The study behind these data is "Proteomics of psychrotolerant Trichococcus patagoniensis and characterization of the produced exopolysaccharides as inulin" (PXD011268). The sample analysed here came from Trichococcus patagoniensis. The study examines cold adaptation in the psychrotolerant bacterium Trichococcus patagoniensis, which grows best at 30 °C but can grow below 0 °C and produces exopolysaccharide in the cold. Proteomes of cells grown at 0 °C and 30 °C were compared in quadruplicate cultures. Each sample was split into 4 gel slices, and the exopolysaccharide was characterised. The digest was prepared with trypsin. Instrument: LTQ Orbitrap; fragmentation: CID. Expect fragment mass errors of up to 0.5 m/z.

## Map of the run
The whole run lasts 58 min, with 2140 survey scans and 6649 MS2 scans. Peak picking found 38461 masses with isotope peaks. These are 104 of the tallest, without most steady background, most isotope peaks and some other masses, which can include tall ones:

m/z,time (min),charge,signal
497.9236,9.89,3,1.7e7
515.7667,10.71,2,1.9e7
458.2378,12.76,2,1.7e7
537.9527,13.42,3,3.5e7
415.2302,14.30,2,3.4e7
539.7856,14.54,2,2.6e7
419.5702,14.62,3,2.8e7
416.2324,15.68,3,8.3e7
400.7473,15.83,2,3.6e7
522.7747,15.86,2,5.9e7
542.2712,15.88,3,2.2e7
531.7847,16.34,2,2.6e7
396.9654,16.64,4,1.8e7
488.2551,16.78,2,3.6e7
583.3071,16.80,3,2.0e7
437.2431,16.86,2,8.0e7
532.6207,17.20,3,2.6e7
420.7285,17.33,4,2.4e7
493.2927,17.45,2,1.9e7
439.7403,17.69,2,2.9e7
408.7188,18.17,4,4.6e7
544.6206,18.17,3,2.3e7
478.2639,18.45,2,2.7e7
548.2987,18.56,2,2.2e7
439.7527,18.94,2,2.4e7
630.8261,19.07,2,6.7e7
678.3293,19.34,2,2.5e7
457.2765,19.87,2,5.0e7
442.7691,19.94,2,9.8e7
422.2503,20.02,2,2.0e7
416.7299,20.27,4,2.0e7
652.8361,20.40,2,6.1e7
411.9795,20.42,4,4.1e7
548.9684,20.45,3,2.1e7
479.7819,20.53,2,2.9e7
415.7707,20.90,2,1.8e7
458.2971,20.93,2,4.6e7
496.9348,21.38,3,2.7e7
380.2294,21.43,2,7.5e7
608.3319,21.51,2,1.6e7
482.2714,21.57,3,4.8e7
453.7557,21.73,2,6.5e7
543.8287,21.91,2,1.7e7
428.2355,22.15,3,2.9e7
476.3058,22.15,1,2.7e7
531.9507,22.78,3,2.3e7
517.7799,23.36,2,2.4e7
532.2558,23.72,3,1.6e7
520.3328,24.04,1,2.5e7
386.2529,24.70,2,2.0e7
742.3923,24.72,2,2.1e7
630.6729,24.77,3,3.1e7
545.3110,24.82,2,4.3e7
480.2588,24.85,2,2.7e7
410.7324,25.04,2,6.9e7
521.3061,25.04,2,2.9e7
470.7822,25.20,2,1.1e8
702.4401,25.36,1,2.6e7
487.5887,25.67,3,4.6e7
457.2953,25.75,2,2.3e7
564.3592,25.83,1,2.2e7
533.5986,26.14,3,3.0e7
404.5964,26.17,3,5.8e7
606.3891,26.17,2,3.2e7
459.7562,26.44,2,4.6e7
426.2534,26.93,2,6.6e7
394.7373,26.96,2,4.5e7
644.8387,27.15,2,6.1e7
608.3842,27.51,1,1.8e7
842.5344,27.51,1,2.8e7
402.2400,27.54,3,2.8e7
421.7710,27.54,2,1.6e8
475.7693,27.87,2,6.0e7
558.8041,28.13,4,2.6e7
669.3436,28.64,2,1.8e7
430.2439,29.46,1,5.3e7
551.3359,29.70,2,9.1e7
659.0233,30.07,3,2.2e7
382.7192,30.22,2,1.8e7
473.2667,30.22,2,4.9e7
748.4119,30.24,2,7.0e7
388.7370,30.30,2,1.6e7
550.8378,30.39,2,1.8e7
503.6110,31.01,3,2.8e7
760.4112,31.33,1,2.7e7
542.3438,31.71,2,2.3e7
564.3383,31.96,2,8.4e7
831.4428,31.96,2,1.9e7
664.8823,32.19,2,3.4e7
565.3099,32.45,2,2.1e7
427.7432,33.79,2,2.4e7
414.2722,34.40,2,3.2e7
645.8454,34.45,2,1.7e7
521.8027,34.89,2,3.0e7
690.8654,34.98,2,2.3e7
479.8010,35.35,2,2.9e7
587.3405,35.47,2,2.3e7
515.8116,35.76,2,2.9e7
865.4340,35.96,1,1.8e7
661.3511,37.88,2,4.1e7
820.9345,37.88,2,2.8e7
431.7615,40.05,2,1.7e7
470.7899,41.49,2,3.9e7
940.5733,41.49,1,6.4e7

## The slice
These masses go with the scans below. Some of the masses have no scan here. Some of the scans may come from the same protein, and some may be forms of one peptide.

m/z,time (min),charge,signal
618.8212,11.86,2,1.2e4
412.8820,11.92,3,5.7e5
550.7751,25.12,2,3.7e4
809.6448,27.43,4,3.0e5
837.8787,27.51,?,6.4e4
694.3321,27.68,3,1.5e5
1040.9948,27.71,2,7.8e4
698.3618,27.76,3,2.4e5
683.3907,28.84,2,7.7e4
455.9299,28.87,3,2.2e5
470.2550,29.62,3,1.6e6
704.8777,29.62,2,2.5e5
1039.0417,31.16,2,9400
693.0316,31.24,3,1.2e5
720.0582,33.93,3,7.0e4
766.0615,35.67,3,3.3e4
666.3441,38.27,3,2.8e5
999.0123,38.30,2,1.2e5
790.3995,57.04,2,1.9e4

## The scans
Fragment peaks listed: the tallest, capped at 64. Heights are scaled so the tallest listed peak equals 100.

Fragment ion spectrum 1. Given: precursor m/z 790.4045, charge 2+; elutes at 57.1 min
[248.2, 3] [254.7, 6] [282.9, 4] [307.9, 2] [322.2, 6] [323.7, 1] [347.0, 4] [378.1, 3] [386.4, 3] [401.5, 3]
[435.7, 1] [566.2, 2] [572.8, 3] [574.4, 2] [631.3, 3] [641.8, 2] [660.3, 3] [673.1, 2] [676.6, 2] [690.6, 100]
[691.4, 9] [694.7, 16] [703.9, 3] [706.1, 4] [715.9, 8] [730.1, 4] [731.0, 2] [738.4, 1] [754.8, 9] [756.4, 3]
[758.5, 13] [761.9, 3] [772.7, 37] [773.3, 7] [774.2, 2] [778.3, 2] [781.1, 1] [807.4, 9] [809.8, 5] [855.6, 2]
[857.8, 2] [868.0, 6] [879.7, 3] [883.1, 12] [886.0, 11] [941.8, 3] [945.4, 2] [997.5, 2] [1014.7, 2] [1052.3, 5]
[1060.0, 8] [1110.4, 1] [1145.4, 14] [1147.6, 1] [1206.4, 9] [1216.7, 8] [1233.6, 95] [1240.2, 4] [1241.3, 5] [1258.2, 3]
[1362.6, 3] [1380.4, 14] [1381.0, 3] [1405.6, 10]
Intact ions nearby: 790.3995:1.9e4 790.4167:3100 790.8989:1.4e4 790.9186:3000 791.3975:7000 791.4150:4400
Matched peaks: 322.2: y2; 566.2: y4; 807.4: y6; 1233.6: y10; 1380.4: y11; 690.6: y11++; 754.8: y12++; 347.0: b3; 660.3: b6; 773.3: b7; 1145.4: b10; 1405.6: b12; 1362.6: y11-H2O; 756.4: b7-NH3; 774.2: b7 M+1
Best candidate: AQM(+15.99)PDTLLQMLFR - 99%

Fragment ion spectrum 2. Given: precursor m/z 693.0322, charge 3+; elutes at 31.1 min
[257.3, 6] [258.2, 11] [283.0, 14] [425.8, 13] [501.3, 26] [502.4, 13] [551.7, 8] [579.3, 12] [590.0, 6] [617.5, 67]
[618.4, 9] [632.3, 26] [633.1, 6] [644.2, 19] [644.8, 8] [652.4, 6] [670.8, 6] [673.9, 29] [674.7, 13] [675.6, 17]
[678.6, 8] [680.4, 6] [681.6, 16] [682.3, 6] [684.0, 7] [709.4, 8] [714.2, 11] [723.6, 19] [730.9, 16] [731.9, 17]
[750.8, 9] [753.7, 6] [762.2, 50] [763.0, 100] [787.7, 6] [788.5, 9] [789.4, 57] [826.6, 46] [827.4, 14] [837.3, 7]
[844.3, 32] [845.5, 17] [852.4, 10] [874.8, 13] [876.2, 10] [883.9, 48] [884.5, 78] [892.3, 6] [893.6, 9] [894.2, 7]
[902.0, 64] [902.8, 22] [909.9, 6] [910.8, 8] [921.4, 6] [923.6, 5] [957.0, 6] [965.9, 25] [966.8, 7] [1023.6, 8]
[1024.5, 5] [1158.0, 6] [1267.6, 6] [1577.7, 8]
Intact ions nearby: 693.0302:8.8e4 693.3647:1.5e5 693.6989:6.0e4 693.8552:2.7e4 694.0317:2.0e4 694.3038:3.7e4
Matched peaks: 501.3: y4; 632.3: y5; 844.3: y7; 579.3: y10++; 762.2: y13++; 826.6: y14++; 883.9: y15++; 590.0: y15+++; 644.2: y16+++; 617.5: b10++; 673.9: b11++; 723.6: b12++; 837.3: b14++; 902.0: b15++; 258.2: y2-NH3; 753.7: y13-H2O++; 283.0: a2; 551.7: y14+++ or b9-NH3++; 789.4: b13++ or b6-H2O; 965.9: y16++ or b16++; 633.1: y5 M+1
Best candidate: FYDKPRIPTDIVMPEQK - 99%

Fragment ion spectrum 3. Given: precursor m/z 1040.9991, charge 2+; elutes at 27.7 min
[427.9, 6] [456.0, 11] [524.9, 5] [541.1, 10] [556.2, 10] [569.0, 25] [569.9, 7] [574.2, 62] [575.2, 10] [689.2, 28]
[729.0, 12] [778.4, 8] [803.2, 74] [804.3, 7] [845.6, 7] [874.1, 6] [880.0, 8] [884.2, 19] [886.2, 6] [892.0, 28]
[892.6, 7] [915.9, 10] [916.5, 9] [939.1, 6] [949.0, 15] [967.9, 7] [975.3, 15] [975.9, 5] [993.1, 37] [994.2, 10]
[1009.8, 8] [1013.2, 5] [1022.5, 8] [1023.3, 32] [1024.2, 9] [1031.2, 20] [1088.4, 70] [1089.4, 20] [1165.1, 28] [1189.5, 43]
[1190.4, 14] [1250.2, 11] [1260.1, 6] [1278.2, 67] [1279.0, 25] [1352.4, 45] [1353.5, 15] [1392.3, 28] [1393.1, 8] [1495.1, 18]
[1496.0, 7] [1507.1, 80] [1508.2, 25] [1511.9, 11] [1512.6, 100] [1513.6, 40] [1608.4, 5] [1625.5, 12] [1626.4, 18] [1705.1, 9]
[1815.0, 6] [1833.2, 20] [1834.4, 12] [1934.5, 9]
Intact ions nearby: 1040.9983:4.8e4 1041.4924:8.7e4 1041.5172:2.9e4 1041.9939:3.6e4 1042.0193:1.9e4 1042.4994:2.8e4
Matched peaks: 574.2: y5; 689.2: y6; 803.2: y7; 916.5: y8; 1031.2: y9; 1088.4: y10; 1189.5: y11; 1352.4: y12; 1512.6: y13; 1625.5: y14; 884.2: y16++; 949.0: y17++; 456.0: b5; 569.0: b6; 729.0: b7; 892.0: b8; 993.1: b9; 1165.1: b11; 1278.2: b12; 1392.3: b13; 1934.5: b18; 556.2: y5-H2O; 1013.2: y9-H2O; 1608.4: y14-NH3; 874.1: b8-H2O; 975.3: b9-H2O; 427.9: a5; 541.1: a6; 569.9: b6 M+1; 575.2: y5 M+1; 804.3: y7 M+1; 994.2: b9 M+1; 1089.4: y10 M+1; 1190.4: y11 M+1; 1353.5: y12 M+1; 1513.6: y13 M+1
Best candidate: IAEAAIC(+57.02)YTGDINDPTQTK - 99%

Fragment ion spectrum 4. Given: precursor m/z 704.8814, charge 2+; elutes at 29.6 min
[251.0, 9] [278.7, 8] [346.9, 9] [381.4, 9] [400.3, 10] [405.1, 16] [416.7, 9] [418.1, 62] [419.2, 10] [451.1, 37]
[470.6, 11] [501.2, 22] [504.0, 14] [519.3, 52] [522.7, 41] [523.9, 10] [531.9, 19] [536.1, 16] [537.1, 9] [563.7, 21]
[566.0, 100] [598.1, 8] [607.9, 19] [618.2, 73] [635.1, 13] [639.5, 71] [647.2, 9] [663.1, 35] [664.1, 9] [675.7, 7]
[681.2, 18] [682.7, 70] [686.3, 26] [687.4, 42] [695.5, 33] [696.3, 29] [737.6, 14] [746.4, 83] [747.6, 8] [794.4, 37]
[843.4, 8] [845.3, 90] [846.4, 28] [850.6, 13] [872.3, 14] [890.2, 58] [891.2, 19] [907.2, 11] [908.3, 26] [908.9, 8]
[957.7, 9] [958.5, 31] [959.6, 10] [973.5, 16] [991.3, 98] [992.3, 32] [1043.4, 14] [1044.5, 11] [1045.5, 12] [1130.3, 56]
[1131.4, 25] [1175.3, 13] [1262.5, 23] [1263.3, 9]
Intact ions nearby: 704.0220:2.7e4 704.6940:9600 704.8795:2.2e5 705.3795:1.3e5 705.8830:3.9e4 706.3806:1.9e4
Matched peaks: 418.1: y4; 519.3: y5; 618.2: y6; 746.4: y7; 845.3: y8; 958.5: y9; 1130.3: y11; 566.0: y11++; 639.5: y12++; 278.7: b2; 451.1: b4; 663.1: b6; 890.2: b8; 991.3: b9; 1175.3: b11; 1262.5: b12; 872.3: b8-H2O; 251.0: a2; 536.1: a5; 695.5: precursor-H2O++; 419.2: y4 M+1; 664.1: b6 M+1; 846.4: y8 M+1; 891.2: b8 M+1; 959.6: y9 M+1; 992.3: b9 M+1; 1131.4: y11 M+1; 1263.3: b12 M+1
Best candidate: MFGDIVKVTPSSK - 99%

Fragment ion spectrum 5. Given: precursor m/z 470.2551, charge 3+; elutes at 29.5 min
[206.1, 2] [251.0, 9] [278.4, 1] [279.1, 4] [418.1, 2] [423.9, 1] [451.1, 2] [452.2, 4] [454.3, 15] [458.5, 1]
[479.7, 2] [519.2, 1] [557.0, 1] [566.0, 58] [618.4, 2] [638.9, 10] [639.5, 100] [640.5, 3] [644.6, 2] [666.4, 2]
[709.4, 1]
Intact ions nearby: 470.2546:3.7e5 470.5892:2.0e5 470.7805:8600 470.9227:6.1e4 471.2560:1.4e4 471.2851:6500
Same neutral mass as scan 4, at another charge and at about the same time. Recurring here: that scan's b2, b4, y6, y11++ and y12++.
Matched peaks: 618.4: y6; 566.0: y11++; 639.5: y12++; 279.1: b2; 451.1: b4
Best candidate: MFGDIVKVTPSSK - 99%

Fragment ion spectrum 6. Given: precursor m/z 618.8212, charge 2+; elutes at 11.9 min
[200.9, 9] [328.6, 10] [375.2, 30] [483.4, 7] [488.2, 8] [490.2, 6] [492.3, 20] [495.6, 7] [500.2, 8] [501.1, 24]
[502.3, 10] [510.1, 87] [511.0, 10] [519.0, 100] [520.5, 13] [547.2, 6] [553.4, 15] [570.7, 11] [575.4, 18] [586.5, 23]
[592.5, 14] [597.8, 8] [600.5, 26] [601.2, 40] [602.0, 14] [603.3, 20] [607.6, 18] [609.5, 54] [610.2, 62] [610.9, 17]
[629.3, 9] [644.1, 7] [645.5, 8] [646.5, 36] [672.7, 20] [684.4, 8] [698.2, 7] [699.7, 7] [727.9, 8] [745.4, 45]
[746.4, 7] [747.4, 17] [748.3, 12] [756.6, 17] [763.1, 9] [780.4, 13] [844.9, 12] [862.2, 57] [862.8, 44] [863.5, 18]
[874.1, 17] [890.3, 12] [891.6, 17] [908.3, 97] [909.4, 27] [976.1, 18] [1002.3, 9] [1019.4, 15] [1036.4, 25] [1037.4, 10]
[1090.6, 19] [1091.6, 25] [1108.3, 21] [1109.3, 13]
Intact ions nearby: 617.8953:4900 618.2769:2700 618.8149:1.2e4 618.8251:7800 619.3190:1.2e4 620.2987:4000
Matched peaks: 375.2: y3; 490.2: y4; 646.5: y5; 745.4: y6; 908.3: y7; 1036.4: y8; 519.0: y8++; 575.4: y9++; 200.9: b2; 492.3: b4; 747.4: b6; 862.2: b7; 1090.6: b9; 629.3: y5-NH3; 610.2: precursor-H2O++; 746.4: y6 M+1; 909.4: y7 M+1; 1037.4: y8 M+1
Best candidate: SIQYVRDNNK - 99%

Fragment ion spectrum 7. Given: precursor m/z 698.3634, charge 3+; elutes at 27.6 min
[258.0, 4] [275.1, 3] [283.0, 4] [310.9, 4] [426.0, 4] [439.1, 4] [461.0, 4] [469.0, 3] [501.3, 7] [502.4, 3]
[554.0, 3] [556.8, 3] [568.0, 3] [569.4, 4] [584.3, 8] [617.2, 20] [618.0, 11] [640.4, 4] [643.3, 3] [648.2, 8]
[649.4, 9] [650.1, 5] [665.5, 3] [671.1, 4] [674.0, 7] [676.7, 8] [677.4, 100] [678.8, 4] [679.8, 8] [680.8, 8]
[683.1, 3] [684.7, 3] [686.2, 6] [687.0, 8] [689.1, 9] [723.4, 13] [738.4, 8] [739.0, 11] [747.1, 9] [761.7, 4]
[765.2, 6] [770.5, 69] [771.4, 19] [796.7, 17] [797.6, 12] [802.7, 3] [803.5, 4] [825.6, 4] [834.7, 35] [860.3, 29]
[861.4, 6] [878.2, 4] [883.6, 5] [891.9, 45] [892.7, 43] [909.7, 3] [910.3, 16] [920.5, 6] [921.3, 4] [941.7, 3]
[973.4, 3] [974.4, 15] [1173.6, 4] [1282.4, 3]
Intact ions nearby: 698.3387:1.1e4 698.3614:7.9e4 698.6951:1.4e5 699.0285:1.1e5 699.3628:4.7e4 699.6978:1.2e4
Compared with scan 2, the neutral mass is about 15.99 Da heavier. The peaks in common include that scan's b10++, b11++, b12++ and y4. Shifted by that mass, divided by the ion's charge: that scan's b15++ to 910.3, y5 to 648.2, y7 to 860.3, y13++ to 770.5, y14++ to 834.7.
Matched peaks: 275.1: y2; 501.3: y4; 648.2: y5; 747.1: y6; 860.3: y7; 1173.6: y10; 770.5: y13++; 834.7: y14++; 891.9: y15++; 973.4: y16++; 649.4: y16+++; 310.9: b2; 426.0: b3; 920.5: b7; 617.2: b10++; 674.0: b11++; 723.4: b12++; 796.7: b13++; 910.3: b15++; 974.4: b16++; 283.0: a2; 502.4: y4 M+1; 861.4: y7 M+1
Best candidate: FYDKPRIPTDIVM(+15.99)PEQK - 99%

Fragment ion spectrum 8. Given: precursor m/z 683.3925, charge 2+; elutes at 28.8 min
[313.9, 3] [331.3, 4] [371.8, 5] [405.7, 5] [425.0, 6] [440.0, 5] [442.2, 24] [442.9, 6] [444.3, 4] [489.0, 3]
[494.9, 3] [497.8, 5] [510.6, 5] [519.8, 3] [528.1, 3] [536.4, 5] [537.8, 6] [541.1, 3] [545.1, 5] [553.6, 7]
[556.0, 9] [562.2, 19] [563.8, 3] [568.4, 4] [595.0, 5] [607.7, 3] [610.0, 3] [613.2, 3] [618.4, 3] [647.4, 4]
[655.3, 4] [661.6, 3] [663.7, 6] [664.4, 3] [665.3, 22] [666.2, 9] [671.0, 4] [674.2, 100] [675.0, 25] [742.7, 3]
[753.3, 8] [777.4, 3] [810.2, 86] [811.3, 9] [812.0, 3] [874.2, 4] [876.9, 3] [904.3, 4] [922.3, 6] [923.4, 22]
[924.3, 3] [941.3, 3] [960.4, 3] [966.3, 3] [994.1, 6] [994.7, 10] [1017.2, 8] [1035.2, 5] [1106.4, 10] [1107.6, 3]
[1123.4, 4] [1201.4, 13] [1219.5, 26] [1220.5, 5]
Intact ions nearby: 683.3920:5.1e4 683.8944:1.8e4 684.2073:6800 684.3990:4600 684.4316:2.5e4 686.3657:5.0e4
Matched peaks: 444.3: y4; 545.1: y5; 753.3: y7; 810.2: y8; 923.4: y9; 994.7: y10; 1123.4: y11; 562.2: y11++; 371.8: b3; 556.0: b5; 613.2: b6; 922.3: b9; 1106.4: b11; 1219.5: b12; 313.9: y3-NH3; 665.3: y6-NH3; 425.0: b4-H2O; 595.0: b6-H2O; 904.3: b9-H2O; 1017.2: b10-H2O; 1201.4: b12-H2O; 674.2: precursor-H2O++; 811.3: y8 M+1; 924.3: y9 M+1; 1107.6: b11 M+1; 1220.5: b12 M+1
Best candidate: ELEALGAHTIAIK - 99%

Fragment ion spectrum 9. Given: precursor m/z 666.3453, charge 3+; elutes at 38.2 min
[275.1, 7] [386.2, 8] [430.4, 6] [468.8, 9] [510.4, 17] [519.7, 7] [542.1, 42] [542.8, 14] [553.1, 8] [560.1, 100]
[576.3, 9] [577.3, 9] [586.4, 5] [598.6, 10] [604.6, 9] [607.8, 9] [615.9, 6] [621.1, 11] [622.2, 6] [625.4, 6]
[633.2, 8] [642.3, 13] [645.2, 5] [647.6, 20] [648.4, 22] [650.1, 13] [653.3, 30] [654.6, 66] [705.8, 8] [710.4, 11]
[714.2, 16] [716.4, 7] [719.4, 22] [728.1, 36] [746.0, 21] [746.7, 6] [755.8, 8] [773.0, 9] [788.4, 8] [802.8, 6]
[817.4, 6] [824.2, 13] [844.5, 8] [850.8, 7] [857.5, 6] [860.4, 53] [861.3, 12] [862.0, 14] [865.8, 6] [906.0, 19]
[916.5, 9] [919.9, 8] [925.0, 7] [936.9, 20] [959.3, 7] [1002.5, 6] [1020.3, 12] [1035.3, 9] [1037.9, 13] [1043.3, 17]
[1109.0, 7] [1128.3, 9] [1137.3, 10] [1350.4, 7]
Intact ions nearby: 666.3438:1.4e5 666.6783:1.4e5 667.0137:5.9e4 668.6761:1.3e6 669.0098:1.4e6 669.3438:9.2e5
Matched peaks: 275.1: y2; 542.1: y5; 860.4: y8; 959.3: y9; 653.3: b5; 824.2: b7; 519.7: b9++; 654.6: b12++; 728.1: b13++; 862.0: b16++; 560.1: b10-H2O++; 719.4: b13-H2O++; 861.3: y8 M+1
Best candidate: TM(+15.99)QYIGNITVNGFPGIQK - 99%

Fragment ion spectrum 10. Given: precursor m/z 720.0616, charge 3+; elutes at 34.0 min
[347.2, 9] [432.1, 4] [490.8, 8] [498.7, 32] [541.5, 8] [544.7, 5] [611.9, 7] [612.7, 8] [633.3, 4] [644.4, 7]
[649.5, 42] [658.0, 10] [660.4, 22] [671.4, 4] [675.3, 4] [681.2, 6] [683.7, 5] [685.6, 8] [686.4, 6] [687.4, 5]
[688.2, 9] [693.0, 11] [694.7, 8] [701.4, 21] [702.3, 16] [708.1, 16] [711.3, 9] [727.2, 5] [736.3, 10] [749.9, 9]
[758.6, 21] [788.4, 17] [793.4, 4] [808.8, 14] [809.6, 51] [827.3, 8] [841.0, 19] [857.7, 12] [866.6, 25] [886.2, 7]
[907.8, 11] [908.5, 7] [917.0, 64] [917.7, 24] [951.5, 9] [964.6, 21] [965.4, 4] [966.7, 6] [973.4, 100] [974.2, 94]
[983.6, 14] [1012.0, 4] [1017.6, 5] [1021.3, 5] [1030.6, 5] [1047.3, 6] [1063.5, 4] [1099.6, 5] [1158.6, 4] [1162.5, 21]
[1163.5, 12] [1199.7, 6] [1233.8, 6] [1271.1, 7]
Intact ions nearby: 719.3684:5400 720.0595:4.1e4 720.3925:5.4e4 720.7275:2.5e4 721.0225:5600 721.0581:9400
Matched peaks: 347.2: y3; 660.4: y6; 788.4: y7; 498.7: y9++; 708.1: y12++; 758.6: y13++; 808.8: y14++; 866.6: y15++; 917.0: y16++; 973.4: y17++; 649.5: y17+++; 1162.5: b10; 1233.8: b11; 685.6: b12++; 793.4: b14++; 964.6: y17-H2O++; 841.0: b15-H2O++; 983.6: b18-H2O++; 1163.5: b10 M+1
Best candidate: VLLTDTTFRDAHQSLLATR - 99%

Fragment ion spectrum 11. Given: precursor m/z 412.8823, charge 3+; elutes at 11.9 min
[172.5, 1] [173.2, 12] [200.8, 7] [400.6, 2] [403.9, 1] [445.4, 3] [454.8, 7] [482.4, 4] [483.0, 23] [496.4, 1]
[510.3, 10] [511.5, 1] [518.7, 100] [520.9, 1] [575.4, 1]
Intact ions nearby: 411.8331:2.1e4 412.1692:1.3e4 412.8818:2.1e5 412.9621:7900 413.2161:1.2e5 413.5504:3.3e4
Matched peaks: 454.8: y7++; 518.7: y8++; 173.2: a2
Best candidate: SIQYVRDNNK - 90%

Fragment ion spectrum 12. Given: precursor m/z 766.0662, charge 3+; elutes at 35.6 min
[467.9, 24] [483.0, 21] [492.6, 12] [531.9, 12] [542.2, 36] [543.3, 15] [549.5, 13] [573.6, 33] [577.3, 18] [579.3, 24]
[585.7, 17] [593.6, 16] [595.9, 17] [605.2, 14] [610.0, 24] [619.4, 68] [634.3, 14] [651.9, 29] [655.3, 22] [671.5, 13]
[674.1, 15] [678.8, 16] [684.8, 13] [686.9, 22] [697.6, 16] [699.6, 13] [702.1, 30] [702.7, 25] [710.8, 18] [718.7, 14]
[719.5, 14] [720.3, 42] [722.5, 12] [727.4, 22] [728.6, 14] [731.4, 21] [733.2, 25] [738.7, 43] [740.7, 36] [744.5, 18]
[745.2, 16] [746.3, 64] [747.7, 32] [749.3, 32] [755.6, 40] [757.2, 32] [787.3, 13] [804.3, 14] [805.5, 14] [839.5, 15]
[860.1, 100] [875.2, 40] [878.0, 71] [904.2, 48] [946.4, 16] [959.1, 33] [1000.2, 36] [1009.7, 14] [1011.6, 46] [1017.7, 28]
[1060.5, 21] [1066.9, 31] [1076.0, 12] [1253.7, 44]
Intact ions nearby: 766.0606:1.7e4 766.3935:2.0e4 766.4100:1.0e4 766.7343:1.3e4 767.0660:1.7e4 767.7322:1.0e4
Relative to scan 9, the neutral mass is about 299.16 Da heavier. Shared peaks include scan 9's y5, y8 and y9. Shifted by that mass, divided by the ion's charge: that scan's b12++ to 804.3 (b15++ here), b13++ to 878.0 (b16++ here), b16++ to 1011.6 (b19++ here).
Matched peaks: 542.2: y5; 746.3: y7; 860.1: y8; 959.1: y9; 1060.5: y10; 875.2: y16++; 718.7: b13++; 804.3: b15++; 878.0: b16++; 1011.6: b19++; 543.3: y5 M+1
Best candidate: GNKTM(+15.99)QYIGNITVNGFPGIQK - 99%

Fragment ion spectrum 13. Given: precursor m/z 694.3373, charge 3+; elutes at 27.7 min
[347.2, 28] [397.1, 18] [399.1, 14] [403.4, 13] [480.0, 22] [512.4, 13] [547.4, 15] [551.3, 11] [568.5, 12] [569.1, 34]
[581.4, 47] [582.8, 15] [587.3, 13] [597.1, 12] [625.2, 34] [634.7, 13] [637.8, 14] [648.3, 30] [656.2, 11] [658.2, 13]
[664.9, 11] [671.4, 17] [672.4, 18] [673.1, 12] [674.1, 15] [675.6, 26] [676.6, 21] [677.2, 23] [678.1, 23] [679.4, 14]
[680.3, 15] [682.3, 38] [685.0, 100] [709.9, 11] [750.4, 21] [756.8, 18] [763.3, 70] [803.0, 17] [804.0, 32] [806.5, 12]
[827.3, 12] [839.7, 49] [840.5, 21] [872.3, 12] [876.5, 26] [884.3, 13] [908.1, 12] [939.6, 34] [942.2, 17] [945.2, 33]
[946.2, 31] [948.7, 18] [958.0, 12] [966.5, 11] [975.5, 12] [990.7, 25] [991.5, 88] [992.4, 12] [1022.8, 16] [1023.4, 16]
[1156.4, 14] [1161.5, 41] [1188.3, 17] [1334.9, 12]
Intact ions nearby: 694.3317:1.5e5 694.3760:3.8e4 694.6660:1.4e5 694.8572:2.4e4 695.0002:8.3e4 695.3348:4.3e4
Matched peaks: 677.2: y12++; 756.8: y13++; 884.3: y16++; 569.1: b6; 803.0: b15++; 671.4: y6-H2O; 672.4: y6-NH3; 551.3: b6-H2O; 975.5: b9-H2O or y18-H2O++
Best candidate: IAEAAIC(+57.02)YTGDINDPTQTK - 90%

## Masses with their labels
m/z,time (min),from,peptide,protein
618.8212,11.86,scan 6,SIQYVRDNNK,Pyruvate carboxylase (A0A2T5IMW3)
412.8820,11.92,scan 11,SIQYVRDNNK,Pyruvate carboxylase (A0A2T5IMW3)
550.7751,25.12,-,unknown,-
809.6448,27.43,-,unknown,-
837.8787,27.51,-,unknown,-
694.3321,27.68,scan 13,IAEAAIC(+57.02)YTGDINDPTQTK,Pyruvate carboxylase (A0A2T5IMW3)
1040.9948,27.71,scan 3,IAEAAIC(+57.02)YTGDINDPTQTK,Pyruvate carboxylase (A0A2T5IMW3)
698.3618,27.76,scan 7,FYDKPRIPTDIVM(+15.99)PEQK,Pyruvate carboxylase (A0A2T5IMW3)
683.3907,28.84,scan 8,ELEALGAHTIAIK,Pyruvate carboxylase (A0A2T5IMW3)
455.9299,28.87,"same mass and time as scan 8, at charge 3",ELEALGAHTIAIK,Pyruvate carboxylase (A0A2T5IMW3)
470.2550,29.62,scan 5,MFGDIVKVTPSSK,Pyruvate carboxylase (A0A2T5IMW3)
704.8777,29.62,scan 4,MFGDIVKVTPSSK,Pyruvate carboxylase (A0A2T5IMW3)
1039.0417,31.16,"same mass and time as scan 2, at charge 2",FYDKPRIPTDIVMPEQK,Pyruvate carboxylase (A0A2T5IMW3)
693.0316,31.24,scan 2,FYDKPRIPTDIVMPEQK,Pyruvate carboxylase (A0A2T5IMW3)
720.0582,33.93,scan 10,VLLTDTTFRDAHQSLLATR,Pyruvate carboxylase (A0A2T5IMW3)
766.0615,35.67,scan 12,GNKTM(+15.99)QYIGNITVNGFPGIQK,Pyruvate carboxylase (A0A2T5IMW3)
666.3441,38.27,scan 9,TM(+15.99)QYIGNITVNGFPGIQK,Pyruvate carboxylase (A0A2T5IMW3)
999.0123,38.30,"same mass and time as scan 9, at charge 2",TM(+15.99)QYIGNITVNGFPGIQK,Pyruvate carboxylase (A0A2T5IMW3)
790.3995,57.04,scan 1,AQM(+15.99)PDTLLQMLFR,Pyruvate carboxylase (A0A2T5IMW3)

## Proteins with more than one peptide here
- Scans 1, 2, 3, 4, 5, 6, 7, 8, 9, 10, 11, 12 and 13: 9 peptides of Pyruvate carboxylase (C8U37_10548, A0A2T5IMW3). These scans cover residues 462-482, 487-503, 529-547, 598-610, 655-683, 695-707 and 863-875 of its 1143 residues.